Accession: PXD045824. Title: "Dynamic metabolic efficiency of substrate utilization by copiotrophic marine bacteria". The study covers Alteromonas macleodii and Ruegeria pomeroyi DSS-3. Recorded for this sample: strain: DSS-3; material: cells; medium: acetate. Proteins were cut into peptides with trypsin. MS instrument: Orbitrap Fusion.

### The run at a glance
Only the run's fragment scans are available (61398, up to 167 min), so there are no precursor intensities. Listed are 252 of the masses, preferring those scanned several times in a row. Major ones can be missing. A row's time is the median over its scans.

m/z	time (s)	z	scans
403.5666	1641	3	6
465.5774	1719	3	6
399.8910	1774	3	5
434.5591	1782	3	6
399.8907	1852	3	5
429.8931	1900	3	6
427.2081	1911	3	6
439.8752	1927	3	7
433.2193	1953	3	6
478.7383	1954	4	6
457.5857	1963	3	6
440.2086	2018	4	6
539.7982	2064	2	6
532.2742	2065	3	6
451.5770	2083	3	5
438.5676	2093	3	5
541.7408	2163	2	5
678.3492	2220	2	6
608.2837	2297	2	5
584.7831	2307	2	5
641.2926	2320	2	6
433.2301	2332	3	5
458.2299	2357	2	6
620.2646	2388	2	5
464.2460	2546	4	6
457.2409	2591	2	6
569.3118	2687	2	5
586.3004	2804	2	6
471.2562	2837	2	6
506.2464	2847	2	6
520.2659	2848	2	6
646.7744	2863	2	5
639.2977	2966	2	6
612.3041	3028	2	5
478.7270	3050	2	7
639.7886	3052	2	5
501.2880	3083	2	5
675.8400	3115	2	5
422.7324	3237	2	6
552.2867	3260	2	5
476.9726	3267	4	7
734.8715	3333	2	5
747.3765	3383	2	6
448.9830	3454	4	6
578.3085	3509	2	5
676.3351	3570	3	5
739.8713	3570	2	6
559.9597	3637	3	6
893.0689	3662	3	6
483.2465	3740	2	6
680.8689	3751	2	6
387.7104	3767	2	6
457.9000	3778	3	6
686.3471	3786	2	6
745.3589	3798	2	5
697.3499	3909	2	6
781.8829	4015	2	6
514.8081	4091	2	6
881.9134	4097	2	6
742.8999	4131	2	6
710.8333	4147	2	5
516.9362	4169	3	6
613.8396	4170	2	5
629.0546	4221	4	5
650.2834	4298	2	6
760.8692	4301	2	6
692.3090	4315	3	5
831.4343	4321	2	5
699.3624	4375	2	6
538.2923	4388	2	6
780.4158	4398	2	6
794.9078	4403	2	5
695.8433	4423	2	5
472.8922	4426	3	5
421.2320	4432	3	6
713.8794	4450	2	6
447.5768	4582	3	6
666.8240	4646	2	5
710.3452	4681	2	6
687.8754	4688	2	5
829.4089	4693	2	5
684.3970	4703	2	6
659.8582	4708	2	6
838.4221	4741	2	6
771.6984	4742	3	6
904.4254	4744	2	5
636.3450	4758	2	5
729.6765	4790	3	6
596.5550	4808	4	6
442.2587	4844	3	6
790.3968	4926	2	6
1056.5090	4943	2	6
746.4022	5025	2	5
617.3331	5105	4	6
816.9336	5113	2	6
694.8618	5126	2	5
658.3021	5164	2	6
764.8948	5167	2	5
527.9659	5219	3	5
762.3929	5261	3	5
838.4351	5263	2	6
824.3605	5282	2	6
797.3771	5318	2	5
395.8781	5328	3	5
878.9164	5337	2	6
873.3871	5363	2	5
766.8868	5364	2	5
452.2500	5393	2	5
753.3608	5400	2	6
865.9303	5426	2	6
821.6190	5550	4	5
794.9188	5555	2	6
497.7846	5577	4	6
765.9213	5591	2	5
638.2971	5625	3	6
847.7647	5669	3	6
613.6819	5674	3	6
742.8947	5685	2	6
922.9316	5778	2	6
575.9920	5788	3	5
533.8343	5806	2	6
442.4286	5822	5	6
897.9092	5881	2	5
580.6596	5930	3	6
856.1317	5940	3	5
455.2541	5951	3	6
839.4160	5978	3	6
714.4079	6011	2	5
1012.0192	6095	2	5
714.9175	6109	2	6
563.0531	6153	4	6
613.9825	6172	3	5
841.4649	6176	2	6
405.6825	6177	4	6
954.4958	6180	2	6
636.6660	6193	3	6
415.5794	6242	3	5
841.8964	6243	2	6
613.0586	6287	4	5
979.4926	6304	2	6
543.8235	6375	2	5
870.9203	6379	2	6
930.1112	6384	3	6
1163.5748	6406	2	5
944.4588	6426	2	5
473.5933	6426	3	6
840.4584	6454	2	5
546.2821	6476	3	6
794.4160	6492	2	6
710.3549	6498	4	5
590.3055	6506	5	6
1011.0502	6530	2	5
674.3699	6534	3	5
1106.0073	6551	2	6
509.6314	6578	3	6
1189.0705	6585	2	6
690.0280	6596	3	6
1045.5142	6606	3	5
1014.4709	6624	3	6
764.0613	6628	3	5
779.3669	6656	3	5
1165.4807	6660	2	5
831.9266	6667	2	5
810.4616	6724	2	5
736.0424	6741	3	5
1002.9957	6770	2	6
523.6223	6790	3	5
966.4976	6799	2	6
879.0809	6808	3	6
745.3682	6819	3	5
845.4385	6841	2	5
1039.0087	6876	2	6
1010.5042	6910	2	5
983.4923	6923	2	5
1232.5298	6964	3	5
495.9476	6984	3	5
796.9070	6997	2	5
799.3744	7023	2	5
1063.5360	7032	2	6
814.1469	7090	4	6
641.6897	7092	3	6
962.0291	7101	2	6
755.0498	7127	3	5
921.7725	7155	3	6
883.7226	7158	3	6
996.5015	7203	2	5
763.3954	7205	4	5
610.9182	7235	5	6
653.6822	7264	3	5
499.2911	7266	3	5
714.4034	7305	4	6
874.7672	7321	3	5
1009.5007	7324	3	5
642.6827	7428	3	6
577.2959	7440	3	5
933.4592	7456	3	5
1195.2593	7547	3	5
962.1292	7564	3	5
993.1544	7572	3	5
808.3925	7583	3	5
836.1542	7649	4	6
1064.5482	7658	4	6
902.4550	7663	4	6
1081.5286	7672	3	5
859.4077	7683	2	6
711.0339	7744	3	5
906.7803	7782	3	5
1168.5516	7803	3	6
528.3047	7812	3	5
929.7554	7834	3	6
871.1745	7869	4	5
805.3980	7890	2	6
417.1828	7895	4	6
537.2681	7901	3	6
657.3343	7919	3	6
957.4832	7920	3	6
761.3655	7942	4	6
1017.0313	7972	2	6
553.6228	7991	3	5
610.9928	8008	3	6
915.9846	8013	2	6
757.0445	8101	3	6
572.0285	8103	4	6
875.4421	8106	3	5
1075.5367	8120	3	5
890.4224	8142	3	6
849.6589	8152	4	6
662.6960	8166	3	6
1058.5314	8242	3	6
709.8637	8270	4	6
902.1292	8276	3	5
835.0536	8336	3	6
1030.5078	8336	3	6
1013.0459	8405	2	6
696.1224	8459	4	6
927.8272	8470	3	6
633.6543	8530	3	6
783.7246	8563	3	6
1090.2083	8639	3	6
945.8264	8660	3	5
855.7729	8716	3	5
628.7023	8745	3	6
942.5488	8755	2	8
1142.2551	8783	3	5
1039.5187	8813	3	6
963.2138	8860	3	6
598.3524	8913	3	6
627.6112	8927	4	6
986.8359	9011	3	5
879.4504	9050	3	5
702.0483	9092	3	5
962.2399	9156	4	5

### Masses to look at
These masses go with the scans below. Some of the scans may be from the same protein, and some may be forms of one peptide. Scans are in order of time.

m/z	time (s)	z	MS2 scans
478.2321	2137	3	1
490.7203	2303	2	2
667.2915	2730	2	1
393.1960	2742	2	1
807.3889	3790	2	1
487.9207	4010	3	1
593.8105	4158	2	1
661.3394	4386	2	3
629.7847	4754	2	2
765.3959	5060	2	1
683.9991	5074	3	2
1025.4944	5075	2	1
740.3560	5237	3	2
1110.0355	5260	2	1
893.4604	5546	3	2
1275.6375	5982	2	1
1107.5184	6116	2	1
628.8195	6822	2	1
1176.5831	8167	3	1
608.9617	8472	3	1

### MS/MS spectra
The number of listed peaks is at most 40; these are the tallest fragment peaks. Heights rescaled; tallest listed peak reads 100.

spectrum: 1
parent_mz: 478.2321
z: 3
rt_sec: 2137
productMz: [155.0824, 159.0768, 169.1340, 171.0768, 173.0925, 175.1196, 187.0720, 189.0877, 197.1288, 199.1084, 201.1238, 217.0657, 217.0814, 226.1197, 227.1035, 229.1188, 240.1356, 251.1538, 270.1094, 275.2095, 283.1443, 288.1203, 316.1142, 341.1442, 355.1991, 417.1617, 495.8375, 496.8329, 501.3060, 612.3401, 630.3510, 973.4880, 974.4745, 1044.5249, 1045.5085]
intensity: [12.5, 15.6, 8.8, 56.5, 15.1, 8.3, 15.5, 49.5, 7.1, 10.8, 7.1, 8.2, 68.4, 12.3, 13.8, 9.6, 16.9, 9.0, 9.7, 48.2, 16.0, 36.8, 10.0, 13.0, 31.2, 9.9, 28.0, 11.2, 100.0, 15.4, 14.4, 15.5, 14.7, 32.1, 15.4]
Ion assignments: 275.2095 is y2 +KK, 501.3060 is y4 +PE, 251.1538 is y4^2+, 630.3510 is y5 +E, 973.4880 is y8 +DEV, 1044.5249 is y9 +A, 217.0814 is b2 +TD, 288.1203 is b3 +A, 612.3401 is y5-H2O, 270.1094 is b3-H2O, 189.0877 is a2, 155.0824 is int AT-H2O, 159.0768 is int DA-CO, 173.0925 is int AT, 187.0720 is int DA, 199.1084 is int EP-CO, 201.1238 is int EV-CO, 227.1035 is int EP, 229.1188 is int EV, 316.1142 is int ADE, 355.1991 is int PEK, 417.1617 is int TADE
Proposed peptide: TDATADEVEPEKK - 99%
From: Flagellar protein FliL (fliL, Q5LWY8)

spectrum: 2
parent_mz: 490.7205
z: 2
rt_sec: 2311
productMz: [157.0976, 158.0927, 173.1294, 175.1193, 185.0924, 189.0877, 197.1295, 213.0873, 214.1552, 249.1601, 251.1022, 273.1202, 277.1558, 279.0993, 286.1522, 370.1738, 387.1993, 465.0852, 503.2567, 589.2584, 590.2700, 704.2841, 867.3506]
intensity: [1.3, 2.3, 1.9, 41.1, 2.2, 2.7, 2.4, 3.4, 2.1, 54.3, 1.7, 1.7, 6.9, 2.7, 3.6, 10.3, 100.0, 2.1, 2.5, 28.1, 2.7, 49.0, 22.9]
Ion assignments: 175.1193 is y1 +R, 387.1993 is y3 +PD, 589.2584 is y5 +SD, 704.2841 is y6 +D, 867.3506 is y7 +Y, 277.1558 is b2 +LY, 158.0927 is y1-NH3, 273.1202 is y2-NH3, 370.1738 is y3-NH3, 249.1601 is a2, 185.0924 is int DP-CO, 213.0873 is int DP, 251.1022 is int YD-CO, 279.0993 is int YD
Proposed peptide: LYDSDPDR - 99%
From: VOC domain-containing protein (SPO3747, Q5LM17)

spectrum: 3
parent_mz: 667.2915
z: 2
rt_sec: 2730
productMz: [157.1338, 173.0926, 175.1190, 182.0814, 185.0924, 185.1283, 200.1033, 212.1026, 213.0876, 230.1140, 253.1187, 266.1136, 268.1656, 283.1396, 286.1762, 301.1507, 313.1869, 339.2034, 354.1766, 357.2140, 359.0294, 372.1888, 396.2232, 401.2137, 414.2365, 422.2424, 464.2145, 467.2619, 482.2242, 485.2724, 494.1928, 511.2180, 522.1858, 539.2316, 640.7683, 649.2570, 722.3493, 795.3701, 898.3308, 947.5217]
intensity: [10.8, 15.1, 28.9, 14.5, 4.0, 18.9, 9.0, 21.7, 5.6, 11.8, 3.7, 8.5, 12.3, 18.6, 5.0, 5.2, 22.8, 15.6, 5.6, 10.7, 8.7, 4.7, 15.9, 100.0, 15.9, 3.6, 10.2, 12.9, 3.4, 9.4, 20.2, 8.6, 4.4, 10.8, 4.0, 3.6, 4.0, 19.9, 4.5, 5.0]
Ion assignments: no assignments
Proposed peptide: no confident match

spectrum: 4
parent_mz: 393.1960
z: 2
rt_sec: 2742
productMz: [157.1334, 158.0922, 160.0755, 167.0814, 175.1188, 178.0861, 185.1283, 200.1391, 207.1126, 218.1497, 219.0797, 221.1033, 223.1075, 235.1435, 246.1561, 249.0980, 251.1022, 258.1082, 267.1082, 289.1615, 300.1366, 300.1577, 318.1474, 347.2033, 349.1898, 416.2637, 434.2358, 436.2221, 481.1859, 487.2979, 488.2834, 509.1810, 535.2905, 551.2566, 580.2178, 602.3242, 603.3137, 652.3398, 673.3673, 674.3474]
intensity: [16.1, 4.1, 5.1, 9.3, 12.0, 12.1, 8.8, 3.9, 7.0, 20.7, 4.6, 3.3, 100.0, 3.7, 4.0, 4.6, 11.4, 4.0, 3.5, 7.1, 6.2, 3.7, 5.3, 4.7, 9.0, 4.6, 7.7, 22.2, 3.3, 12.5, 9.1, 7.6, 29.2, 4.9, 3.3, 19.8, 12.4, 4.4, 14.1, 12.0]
Ion assignments: 218.1497 is y2 +AK, 349.1898 is y3 +M, 436.2221 is y4 +S, 535.2905 is y5 +V, 251.1022 is b2 +SY, 200.1391 is y2-H2O, 223.1075 is a2, 219.0797 is int SM, 300.1366 is int VSM-H2O, 318.1474 is int VSM
Proposed peptide: SYVSMAK - 98%
From: Membrane protein insertase YidC (yidC, Q5LW11)
Probable second peptide in the scan: LADAALGR (2+), giving 175.1188 is y1, 185.1283 is b2, 300.1577 is b3, 416.2637 is y4, 487.2979 is y5, 602.3242 is y6

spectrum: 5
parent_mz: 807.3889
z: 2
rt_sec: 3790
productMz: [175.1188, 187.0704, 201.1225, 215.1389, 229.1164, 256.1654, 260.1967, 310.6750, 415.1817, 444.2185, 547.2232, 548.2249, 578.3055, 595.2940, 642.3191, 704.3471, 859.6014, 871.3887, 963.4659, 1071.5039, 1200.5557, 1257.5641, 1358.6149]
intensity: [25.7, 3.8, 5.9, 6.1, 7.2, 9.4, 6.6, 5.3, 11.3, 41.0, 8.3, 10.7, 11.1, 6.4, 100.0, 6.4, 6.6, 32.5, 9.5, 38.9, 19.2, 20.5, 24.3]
Ion assignments: 175.1188 is y1 +R, 444.2185 is y4 +PGD, 642.3191 is y6 +PT, 871.3887 is y8 +ND, 1071.5039 is y10 +SL, 1200.5557 is y11 +E, 1257.5641 is y12 +G, 1358.6149 is y13 +T, 256.1654 is b3 +AAL, 187.0704 is int GE, 201.1225 is int SL, 215.1389 is int LT
Proposed peptide: AALTGESLNDPTPGDR - 99%
From: Porin domain-containing protein (SPO0087, Q5LWP2)

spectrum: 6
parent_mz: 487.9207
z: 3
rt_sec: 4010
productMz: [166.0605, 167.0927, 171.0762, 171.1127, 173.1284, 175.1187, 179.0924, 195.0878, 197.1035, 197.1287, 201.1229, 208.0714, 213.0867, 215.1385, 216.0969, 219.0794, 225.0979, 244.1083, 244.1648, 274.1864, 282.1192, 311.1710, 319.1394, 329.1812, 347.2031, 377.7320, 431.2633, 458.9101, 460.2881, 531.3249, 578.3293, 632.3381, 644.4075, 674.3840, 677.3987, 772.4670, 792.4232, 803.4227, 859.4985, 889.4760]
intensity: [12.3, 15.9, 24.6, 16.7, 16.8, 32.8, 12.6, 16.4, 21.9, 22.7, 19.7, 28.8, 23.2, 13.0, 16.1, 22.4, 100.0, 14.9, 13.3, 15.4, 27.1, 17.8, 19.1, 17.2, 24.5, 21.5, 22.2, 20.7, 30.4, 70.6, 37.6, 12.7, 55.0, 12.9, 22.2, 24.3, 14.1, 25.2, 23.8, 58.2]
Ion assignments: 431.2633 is y4, 578.3293 is y5 +F, 677.3987 is y6 +V, 792.4232 is y7 +D, 889.4760 is y8 +P, 458.9101 is y12^3+, 225.0979 is b2 +SH, 282.1192 is b3 +G, 197.1035 is a2, 319.1394 is int FGN
Proposed peptide: SHGYKPDVFGNIK - 99%
From: Membrane protein insertase YidC (yidC, Q5LW11)

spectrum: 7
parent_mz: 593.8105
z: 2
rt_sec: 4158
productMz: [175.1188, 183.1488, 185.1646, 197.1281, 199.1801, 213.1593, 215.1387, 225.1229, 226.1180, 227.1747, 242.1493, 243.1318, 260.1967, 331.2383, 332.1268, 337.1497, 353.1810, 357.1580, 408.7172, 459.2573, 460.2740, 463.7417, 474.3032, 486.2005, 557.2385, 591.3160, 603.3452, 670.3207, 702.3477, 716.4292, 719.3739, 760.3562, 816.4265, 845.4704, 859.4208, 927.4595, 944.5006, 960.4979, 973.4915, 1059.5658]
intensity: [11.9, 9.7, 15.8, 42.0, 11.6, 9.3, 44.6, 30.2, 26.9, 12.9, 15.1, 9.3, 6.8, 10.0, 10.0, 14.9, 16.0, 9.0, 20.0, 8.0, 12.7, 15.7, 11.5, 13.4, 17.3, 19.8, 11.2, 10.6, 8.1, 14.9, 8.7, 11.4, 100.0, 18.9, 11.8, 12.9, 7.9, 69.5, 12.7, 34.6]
Ion assignments: 260.1967 is y2 +LK, 460.2740 is y4 +EA, 591.3160 is y5 +M, 719.3739 is y6 +Q, 816.4265 is y7 +P, 408.7172 is y7^2+, 243.1318 is b2 +EL, 702.3477 is y6-NH3, 927.4595 is y8-NH3, 463.7417 is y8-H2O^2+, 225.1229 is b2-H2O, 353.1810 is b3-H2O, 215.1387 is a2, 226.1180 is int QP, 242.1493 is int LQ, 332.1268 is int MEA, 357.1580 is int PQM, 486.2005 is int PQME, 557.2385 is int PQMEA, 670.3207 is int PQMEAL
Proposed peptide: ELQPQMEALK - 99%
From: Membrane protein insertase YidC (yidC, Q5LW11)

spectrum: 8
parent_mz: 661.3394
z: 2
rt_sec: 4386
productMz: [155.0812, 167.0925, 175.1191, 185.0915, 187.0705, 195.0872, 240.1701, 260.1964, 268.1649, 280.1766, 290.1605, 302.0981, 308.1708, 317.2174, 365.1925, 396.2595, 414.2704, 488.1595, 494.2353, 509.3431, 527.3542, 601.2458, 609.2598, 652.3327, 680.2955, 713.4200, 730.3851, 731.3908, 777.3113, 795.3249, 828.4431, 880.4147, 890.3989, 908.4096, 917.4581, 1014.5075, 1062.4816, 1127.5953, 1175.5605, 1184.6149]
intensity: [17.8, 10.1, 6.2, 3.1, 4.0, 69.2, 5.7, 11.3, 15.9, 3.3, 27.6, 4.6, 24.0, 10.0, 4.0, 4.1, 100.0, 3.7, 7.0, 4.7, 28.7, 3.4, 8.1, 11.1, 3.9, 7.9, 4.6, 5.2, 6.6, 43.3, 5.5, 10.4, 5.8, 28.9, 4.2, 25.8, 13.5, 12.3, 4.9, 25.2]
Ion assignments: 260.1964 is y2 +LK, 317.2174 is y3 +G, 414.2704 is y4 +P, 527.3542 is y5 +L, 713.4200 is y7 +AD, 828.4431 is y8 +D, 1014.5075 is y10 +GE, 1127.5953 is y11 +I, 1184.6149 is y12 +G, 195.0872 is b2 +HG, 308.1708 is b3 +I, 365.1925 is b4 +G, 494.2353 is b5 +E, 609.2598 is b6 +D, 680.2955 is b7 +A, 795.3249 is b8 +D, 908.4096 is b9 +L, 1062.4816 is b11 +PG, 1175.5605 is b12 +L, 396.2595 is y4-H2O, 290.1605 is b3-H2O, 777.3113 is b8-H2O, 890.3989 is b9-H2O, 167.0925 is a2, 280.1766 is a3, 880.4147 is a9, 652.3327 is parent-H2O^2+, 155.0812 is int PG, 187.0705 is int GE, 268.1649 is int LPG, 302.0981 is int GED
Proposed peptide: HGIGEDADLPGLK - 99%
From: Membrane protein insertase YidC (yidC, Q5LW11)

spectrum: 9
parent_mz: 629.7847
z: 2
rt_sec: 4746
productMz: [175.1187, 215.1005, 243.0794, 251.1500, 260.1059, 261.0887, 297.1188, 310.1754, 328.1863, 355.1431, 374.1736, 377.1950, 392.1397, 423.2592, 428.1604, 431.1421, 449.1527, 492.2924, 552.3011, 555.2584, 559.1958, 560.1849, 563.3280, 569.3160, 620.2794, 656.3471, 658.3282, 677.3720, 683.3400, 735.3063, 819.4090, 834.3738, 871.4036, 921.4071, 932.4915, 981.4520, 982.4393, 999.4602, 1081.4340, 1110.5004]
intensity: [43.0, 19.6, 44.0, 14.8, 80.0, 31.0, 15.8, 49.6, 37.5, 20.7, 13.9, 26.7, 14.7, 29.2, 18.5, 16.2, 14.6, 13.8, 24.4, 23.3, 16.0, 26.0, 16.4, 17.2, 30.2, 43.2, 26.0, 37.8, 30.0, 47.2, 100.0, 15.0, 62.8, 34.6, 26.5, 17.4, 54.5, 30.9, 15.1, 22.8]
Ion assignments: 310.1754 is y2 +YK, 423.2592 is y3 +L, 552.3011 is y4 +E, 683.3400 is y5 +M, 871.4036 is y7 +GM, 999.4602 is y8 +Q, 260.1059 is b2 +MQ, 981.4520 is y8-H2O, 982.4393 is y8-NH3, 1110.5004 is y9-NH3, 555.2584 is y9-H2O^2+, 243.0794 is b2-NH3, 428.1604 is b4-NH3, 559.1958 is b5-NH3, 261.0887 is int ME, 374.1736 is int MEL, 449.1527 is int GMME
Proposed peptide: MQQGMMELYK - 99%
From: Membrane protein insertase YidC (yidC, Q5LW11)
Probable second peptide in the scan: LHGALANMC[Carbamidomethyl]SVDQDMAR (3+), giving 175.1187 is y1, 251.1500 is b2, 377.1950 is y3, 492.2924 is b5, 563.3280 is b6, 620.2794 is y5, 677.3720 is b7, 735.3063 is y6, 834.3738 is y7, 921.4071 is y8, 1081.4340 is y9

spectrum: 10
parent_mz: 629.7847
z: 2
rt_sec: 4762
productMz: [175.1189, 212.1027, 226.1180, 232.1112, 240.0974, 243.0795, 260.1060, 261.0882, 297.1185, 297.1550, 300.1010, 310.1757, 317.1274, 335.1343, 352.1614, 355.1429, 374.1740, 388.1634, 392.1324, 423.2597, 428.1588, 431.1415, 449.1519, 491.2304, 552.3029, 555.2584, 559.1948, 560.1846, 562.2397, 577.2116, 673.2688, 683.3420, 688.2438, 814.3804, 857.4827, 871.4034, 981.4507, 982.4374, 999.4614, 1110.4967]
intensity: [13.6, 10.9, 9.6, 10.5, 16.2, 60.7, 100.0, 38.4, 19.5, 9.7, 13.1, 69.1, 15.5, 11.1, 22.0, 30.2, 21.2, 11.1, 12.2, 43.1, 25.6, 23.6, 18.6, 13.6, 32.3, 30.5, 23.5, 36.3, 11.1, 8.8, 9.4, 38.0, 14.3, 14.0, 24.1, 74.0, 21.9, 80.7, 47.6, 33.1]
The same precursor as scan 9 and at about the same time. Shared peaks include scan 9's b2, y2, y3, y4, y5, y7 and y8.
Ion assignments: 310.1757 is y2 +YK, 423.2597 is y3 +L, 552.3029 is y4 +E, 683.3420 is y5 +M, 814.3804 is y6 +M, 871.4034 is y7 +G, 999.4614 is y8 +Q, 260.1060 is b2 +MQ, 388.1634 is b3 +Q, 981.4507 is y8-H2O, 982.4374 is y8-NH3, 491.2304 is y8-H2O^2+, 1110.4967 is y9-NH3, 555.2584 is y9-H2O^2+, 243.0795 is b2-NH3, 428.1588 is b4-NH3, 559.1948 is b5-NH3, 232.1112 is a2, 261.0882 is int ME, 317.1274 is int QGM, 374.1740 is int MEL, 392.1324 is int MME, 449.1519 is int GMME
Proposed peptide: MQQGMMELYK - 99%
From: Membrane protein insertase YidC (yidC, Q5LW11)

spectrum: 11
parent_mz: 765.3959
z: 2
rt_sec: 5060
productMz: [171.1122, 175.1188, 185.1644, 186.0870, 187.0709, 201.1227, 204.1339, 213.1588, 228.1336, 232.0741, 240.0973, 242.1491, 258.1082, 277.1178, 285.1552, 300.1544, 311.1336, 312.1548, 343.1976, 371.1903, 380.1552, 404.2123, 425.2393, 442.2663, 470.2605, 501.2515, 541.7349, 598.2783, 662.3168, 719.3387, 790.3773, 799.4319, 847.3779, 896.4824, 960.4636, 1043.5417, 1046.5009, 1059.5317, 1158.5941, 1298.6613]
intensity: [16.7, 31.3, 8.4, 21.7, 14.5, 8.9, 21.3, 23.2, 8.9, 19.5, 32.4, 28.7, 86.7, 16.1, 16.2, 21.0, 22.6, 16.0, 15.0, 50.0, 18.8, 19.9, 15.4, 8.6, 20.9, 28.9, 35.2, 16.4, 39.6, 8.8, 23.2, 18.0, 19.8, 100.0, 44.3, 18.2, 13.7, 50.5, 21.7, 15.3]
Ion assignments: no assignments
Proposed peptide: no peptide assigned
Part of the spectrum fits: AGELVVIENAEAEGK (2+), giving 204.1339 is y2, 258.1082 is b3, 371.1903 is b4, 404.2123 is y4, 470.2605 is b5, 847.3779 is y8, 960.4636 is y9, 1059.5317 is y10, 1158.5941 is y11

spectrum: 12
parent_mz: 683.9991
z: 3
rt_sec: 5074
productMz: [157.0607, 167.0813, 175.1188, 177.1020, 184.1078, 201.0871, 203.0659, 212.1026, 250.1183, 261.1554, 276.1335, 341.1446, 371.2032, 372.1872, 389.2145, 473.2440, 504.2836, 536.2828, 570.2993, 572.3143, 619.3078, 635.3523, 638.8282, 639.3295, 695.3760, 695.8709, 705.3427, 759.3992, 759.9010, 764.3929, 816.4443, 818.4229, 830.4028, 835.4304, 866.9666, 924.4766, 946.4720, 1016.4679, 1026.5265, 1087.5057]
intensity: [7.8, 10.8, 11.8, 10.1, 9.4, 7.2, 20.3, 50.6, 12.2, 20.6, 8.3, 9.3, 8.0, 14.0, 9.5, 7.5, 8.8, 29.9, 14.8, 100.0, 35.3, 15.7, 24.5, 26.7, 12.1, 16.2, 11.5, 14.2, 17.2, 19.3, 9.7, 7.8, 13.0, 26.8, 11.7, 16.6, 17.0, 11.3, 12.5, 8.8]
Ion assignments: 261.1554 is y2 +NK, 389.2145 is y3 +Q, 536.2828 is y4 +F, 635.3523 is y5 +V, 764.3929 is y6 +E, 835.4304 is y7 +A, 504.2836 is b4, 619.3078 is b5 +D, 830.4028 is b7 +PN, 1016.4679 is b9 +EG, 1087.5057 is b10 +A, 371.2032 is y3-H2O, 372.1872 is y3-NH3, 473.2440 is y8-H2O^2+, 341.1446 is int PNE
Proposed peptide: KFDIDPNEGAQAEVFQNK - 99%
From: Membrane protein insertase YidC (yidC, Q5LW11)

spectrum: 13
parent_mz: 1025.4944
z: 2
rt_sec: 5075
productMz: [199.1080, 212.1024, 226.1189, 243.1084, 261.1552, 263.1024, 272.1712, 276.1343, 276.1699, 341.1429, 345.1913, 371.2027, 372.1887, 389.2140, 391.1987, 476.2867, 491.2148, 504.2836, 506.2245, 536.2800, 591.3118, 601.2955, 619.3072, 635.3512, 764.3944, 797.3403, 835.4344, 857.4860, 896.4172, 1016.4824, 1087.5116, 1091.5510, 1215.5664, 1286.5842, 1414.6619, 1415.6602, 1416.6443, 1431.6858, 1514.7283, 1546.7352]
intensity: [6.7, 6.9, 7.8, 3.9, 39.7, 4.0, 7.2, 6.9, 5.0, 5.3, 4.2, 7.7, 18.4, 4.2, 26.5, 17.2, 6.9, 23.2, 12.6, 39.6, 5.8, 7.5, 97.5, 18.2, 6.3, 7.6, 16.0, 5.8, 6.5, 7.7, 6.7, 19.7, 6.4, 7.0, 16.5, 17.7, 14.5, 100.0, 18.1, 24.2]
The same neutral mass as scan 12, at another charge and at about the same time. Recurring here: that scan's b9, b10, y2, y3, y4, y5, y6 and y7.
Ion assignments: 261.1552 is y2 +NK, 389.2140 is y3 +Q, 536.2800 is y4 +F, 635.3512 is y5 +V, 764.3944 is y6 +E, 835.4344 is y7 +A, 1091.5510 is y10 +GAQ, 1431.6858 is y13 +PNE, 1546.7352 is y14 +D, 276.1699 is b2 +KF, 391.1987 is b3 +D, 504.2836 is b4 +I, 619.3072 is b5 +D, 1016.4824 is b9, 1087.5116 is b10 +A, 1215.5664 is b11 +Q, 1286.5842 is b12 +A, 1415.6602 is b13 +E, 1514.7283 is b14 +V, 371.2027 is y3-H2O, 372.1887 is y3-NH3, 1414.6619 is y13-NH3, 601.2955 is b5-H2O, 476.2867 is a4, 591.3118 is a5, 212.1024 is int PN, 243.1084 is int QN, 263.1024 is int FD, 276.1343 is int FQ, 491.2148 is int FDID
Proposed peptide: KFDIDPNEGAQAEVFQNK - 99%
From: Membrane protein insertase YidC (yidC, Q5LW11)

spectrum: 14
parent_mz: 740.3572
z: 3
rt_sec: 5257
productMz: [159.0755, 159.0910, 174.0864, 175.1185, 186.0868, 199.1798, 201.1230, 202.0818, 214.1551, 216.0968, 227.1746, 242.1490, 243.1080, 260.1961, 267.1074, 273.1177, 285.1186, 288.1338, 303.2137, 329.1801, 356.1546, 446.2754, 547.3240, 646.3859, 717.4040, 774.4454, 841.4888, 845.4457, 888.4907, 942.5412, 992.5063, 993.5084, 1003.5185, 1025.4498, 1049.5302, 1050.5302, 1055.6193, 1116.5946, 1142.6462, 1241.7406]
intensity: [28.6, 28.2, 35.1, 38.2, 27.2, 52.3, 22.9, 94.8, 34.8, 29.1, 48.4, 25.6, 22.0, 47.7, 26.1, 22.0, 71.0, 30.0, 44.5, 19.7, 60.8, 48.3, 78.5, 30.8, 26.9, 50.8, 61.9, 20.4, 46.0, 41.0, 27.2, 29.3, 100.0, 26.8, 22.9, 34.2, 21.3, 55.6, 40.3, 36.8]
Ion assignments: 260.1961 is y2 +IK, 446.2754 is y3 +W, 547.3240 is y4 +T, 646.3859 is y5 +V, 774.4454 is y7 +GA, 888.4907 is y8 +N, 1003.5185 is y9 +D, 1116.5946 is y10 +L, 202.0818 is b2 +NS, 285.1186 is b3-H2O, 356.1546 is b4-H2O, 174.0864 is a2, 159.0755 is int AS, 186.0868 is int GQ, 201.1230 is int VT, 214.1551 is int QL-CO, 216.0968 is int NT, 242.1490 is int QL, 243.1080 is int AGN, 273.1177 is int GNT, 288.1338 is int TW, 329.1801 is int GAVT, 159.0910 is Imm-W
Proposed peptide: NSTASGGAGNTGQLDNGAVTWIK - 90%
From: Porin domain-containing protein (SPO0087, Q5LWP2)

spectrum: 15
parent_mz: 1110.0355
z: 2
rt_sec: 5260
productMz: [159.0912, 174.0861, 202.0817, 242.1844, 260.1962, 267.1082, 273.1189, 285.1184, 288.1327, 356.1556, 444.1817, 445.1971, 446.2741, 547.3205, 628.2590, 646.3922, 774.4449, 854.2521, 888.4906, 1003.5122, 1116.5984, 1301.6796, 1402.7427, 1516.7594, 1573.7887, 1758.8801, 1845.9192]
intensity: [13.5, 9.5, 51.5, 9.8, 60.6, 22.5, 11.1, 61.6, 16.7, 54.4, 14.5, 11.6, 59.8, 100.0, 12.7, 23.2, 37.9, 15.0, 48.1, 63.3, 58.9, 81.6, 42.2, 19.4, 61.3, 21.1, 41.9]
Same neutral mass as scan 14, in a different charge state and at about the same time. The peaks in common include that scan's y2, y3, y4, y5, y7, y8, y9 and y10.
Ion assignments: 260.1962 is y2 +IK, 446.2741 is y3 +W, 547.3205 is y4 +T, 646.3922 is y5 +V, 774.4449 is y7 +GA, 888.4906 is y8 +N, 1003.5122 is y9 +D, 1116.5984 is y10 +L, 1301.6796 is y12 +GQ, 1402.7427 is y13 +T, 1516.7594 is y14 +N, 1573.7887 is y15 +G, 1758.8801 is y18 +GGA, 1845.9192 is y19 +S, 202.0817 is b2 +NS, 242.1844 is y2-H2O, 285.1184 is b3-H2O, 356.1556 is b4-H2O, 628.2590 is b8-H2O, 174.0861 is a2, 273.1189 is int GNT, 288.1327 is int TW, 159.0912 is Imm-W
Proposed peptide: NSTASGGAGNTGQLDNGAVTWIK - 99%
From: Porin domain-containing protein (SPO0087, Q5LWP2)

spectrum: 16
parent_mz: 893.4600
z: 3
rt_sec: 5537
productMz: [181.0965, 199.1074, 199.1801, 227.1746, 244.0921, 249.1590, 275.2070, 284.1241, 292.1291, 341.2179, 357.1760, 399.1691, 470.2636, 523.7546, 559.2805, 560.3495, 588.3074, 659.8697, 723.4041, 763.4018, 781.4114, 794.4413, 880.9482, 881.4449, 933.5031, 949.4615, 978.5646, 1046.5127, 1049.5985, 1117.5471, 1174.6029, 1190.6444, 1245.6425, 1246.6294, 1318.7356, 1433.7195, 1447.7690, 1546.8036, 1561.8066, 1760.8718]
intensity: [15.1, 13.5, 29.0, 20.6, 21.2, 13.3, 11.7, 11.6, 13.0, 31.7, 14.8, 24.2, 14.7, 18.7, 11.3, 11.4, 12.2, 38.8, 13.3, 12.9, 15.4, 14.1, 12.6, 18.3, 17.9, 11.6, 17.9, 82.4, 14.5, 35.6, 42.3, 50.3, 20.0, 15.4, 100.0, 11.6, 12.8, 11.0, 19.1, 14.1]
Ion assignments: 763.4018 is y7, 949.4615 is y9 +GE, 1046.5127 is y10 +P, 523.7546 is y10^2+, 1117.5471 is y11 +A, 559.2805 is y11^2+, 933.5031 is b8, 1561.8066 is b14, 781.4114 is b14^2+, 588.3074 is y5-NH3, 284.1241 is int PGE
Proposed peptide: KIYQAETVLPTMSVAPGESAEVTTR - 60% / something unlisted - 40%
From: Membrane protein insertase YidC (yidC, Q5LW11), if the peptide is right

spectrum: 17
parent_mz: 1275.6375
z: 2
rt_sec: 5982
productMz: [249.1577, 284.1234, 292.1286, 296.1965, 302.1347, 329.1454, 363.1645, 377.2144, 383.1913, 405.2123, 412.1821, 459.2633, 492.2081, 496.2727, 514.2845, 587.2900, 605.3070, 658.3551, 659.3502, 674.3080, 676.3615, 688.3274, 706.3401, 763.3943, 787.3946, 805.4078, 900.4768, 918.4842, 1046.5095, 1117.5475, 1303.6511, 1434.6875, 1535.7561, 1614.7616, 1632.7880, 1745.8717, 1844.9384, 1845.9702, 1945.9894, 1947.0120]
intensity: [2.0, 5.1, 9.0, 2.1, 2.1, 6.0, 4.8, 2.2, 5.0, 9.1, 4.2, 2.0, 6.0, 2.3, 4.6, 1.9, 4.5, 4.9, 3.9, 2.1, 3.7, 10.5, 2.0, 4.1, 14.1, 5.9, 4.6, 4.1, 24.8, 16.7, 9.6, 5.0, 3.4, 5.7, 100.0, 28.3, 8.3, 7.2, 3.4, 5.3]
Ion assignments: 377.2144 is y3 +TTR, 676.3615 is y6 +AEV, 763.3943 is y7 +S, 1046.5095 is y10 +PGE, 1117.5475 is y11 +A, 1303.6511 is y13 +SV, 1434.6875 is y14 +M, 1632.7880 is y16 +PT, 1745.8717 is y17 +L, 1844.9384 is y18 +V, 405.2123 is b3 +IYQ, 706.3401 is b6 +AET, 805.4078 is b7 +V, 918.4842 is b8 +L, 658.3551 is y6-H2O, 688.3274 is b6-H2O, 787.3946 is b7-H2O, 900.4768 is b8-H2O, 249.1577 is a2, 284.1234 is int PGE, 292.1286 is int YQ, 302.1347 is int AET, 329.1454 is int QAE, 363.1645 is int YQA, 492.2081 is int YQAE
Proposed peptide: IYQAETVLPTMSVAPGESAEVTTR - 99%
From: Membrane protein insertase YidC (yidC, Q5LW11)

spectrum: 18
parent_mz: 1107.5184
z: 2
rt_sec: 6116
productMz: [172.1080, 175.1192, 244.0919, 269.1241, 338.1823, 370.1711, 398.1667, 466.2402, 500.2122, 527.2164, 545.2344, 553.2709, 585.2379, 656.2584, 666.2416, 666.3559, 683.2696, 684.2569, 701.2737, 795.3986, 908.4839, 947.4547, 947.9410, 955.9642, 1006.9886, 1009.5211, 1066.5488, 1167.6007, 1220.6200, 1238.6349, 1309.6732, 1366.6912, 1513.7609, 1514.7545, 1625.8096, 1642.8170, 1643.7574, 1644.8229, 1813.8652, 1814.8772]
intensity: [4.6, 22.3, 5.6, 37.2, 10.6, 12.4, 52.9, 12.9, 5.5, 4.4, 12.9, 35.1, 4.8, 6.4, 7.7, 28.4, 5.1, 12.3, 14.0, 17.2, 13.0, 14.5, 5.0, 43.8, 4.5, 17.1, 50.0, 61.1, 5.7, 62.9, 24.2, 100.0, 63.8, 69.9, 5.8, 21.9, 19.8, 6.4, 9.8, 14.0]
Ion assignments: 175.1192 is y1 +R, 338.1823 is y2 +Y, 466.2402 is y4 +GA, 553.2709 is y5 +S, 666.3559 is y6 +L, 795.3986 is y7 +E, 908.4839 is y8 +L, 1009.5211 is y9 +T, 1066.5488 is y10 +G, 1167.6007 is y11 +T, 1238.6349 is y12 +A, 1309.6732 is y13 +A, 1366.6912 is y14 +G, 1513.7609 is y15 +F, 1642.8170 is y16 +E, 1813.8652 is y18 +GN, 955.9642 is y19^2+ +P, 701.2737 is b7, 1220.6200 is y12-H2O, 947.4547 is y19-NH3^2+, 683.2696 is b7-H2O, 1643.7574 is b17-H2O, 244.0919 is int NE, 269.1241 is int PGN, 370.1711 is int TPGN, 398.1667 is int PGNE, 545.2344 is int PGNEF, 1514.7545 is y15 M+1, 1814.8772 is y18 M+1
Proposed peptide: SDTPGNEFGAATGTLELSGAYR - 99%
From: Porin domain-containing protein (SPO0087, Q5LWP2)

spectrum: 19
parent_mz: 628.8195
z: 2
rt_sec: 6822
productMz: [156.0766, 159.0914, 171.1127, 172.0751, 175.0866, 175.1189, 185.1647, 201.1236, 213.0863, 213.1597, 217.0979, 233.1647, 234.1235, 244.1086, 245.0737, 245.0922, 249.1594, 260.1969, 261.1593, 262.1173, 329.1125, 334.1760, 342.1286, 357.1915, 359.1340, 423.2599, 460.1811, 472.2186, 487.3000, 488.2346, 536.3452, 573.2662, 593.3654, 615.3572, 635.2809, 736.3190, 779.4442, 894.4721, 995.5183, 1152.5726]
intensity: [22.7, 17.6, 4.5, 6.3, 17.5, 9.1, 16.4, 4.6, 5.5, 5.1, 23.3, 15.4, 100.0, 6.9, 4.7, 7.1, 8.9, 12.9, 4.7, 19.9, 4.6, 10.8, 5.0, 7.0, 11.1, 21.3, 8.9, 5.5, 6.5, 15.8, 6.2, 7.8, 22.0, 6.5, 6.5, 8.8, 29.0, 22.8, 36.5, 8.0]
Ion assignments: 260.1969 is y2 +IK, 423.2599 is y3 +Y, 536.3452 is y4 +L, 593.3654 is y5 +G, 779.4442 is y6 +W, 894.4721 is y7 +D, 995.5183 is y8 +T, 262.1173 is b2 +NF, 244.1086 is b2-H2O, 245.0922 is b2-NH3, 460.1811 is b4-H2O, 234.1235 is a2, 171.1127 is int GL, 334.1760 is int GLY, 357.1915 is int WGL, 359.1340 is int DWG, 472.2186 is int DWGL, 159.0914 is Imm-W
Proposed peptide: NFTDWGLYIK - 99%
From: Porin domain-containing protein (SPO0087, Q5LWP2)

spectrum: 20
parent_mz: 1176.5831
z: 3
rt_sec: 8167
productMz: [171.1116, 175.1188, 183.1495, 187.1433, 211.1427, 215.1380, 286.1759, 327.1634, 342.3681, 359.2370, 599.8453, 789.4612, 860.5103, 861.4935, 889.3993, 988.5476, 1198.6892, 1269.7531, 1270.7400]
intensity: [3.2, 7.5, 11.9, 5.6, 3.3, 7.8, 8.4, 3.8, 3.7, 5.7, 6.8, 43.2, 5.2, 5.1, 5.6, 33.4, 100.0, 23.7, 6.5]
Ion assignments: 175.1188 is y1 +R, 359.2370 is y3 +LA, 789.4612 is y7, 860.5103 is y8 +A, 988.5476 is y10 +GA, 1198.6892 is y12 +PI, 599.8453 is y12^2+, 1269.7531 is y13 +A, 215.1380 is b2 +TL, 286.1759 is b3 +A, 889.3993 is b8-H2O, 187.1433 is a2, 171.1116 is int AV, 183.1495 is int PI-CO, 211.1427 is int PI, 327.1634 is int SAAP
Proposed peptide: TLAVDEDYMFTVTQSVENGSAAPIGAAPYGILAR - 90%
From: Membrane protein insertase YidC (yidC, Q5LW11)

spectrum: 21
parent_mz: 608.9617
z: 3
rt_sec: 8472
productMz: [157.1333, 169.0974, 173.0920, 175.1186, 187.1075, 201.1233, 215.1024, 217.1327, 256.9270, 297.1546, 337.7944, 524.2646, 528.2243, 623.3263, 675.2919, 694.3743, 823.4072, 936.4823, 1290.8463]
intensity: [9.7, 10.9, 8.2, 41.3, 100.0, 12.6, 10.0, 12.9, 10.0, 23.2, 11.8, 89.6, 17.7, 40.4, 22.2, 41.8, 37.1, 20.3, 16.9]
Ion assignments: 175.1186 is y1 +R, 524.2646 is y4 +FAM, 623.3263 is y5 +V, 694.3743 is y6 +A, 823.4072 is y7 +E, 936.4823 is y8 +L, 215.1024 is b2 +DV, 187.1075 is a2, 169.0974 is int PA, 297.1546 is int PAQ, 528.2243 is int PAQC[Carbamidomethyl]A, 675.2919 is int PAQC[Carbamidomethyl]AF
Proposed peptide: DVPAQC[Carbamidomethyl]AFLEAVFAMR - 90%
From: VOC domain-containing protein (SPO3747, Q5LM17)

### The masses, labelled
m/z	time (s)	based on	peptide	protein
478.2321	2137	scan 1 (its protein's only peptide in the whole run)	TDATADEVEPEKK	fliL (rests on one peptide)
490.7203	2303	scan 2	LYDSDPDR	VOC domain-containing protein (Q5LM17)
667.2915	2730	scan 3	unassigned	-
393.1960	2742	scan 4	SYVSMAK	yidC
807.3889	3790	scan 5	AALTGESLNDPTPGDR	Porin domain-containing protein (Q5LWP2)
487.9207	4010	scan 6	SHGYKPDVFGNIK	yidC
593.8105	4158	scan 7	ELQPQMEALK	yidC
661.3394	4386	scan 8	HGIGEDADLPGLK	yidC
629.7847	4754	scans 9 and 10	MQQGMMELYK	yidC
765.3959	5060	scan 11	unassigned	-
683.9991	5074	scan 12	KFDIDPNEGAQAEVFQNK	yidC
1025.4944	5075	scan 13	KFDIDPNEGAQAEVFQNK	yidC
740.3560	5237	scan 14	NSTASGGAGNTGQLDNGAVTWIK	Porin domain-containing protein (Q5LWP2)
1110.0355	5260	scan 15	NSTASGGAGNTGQLDNGAVTWIK	Porin domain-containing protein (Q5LWP2)
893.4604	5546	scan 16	KIYQAETVLPTMSVAPGESAEVTTR (uncertain)	yidC, if the peptide is right
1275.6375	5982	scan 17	IYQAETVLPTMSVAPGESAEVTTR	yidC
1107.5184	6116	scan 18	SDTPGNEFGAATGTLELSGAYR	Porin domain-containing protein (Q5LWP2)
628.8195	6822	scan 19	NFTDWGLYIK	Porin domain-containing protein (Q5LWP2)
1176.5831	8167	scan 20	TLAVDEDYMFTVTQSVENGSAAPIGAAPYGILAR	yidC
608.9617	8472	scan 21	DVPAQC[Carbamidomethyl]AFLEAVFAMR	VOC domain-containing protein (Q5LM17)

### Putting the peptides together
- Scans 2 and 21: 2 peptides of VOC domain-containing protein (SPO3747, Q5LM17). These scans cover residues 26-41 and 90-97 of its 142 residues.
- Scans 4, 6, 7, 8, 9, 10, 12, 13, 17 and 20: 8 peptides of Membrane protein insertase YidC (yidC, Q5LW11). These scans cover residues 180-226, 253-270, 306-329, 403-409, 412-421, 431-440 and 585-597 of its 609 residues. Scan 16 may belong here too.
- Scans 5, 14, 15, 18 and 19: 4 peptides of Porin domain-containing protein (SPO0087, Q5LWP2). These scans cover residues 56-77, 86-111 and 195-217 of its 351 residues.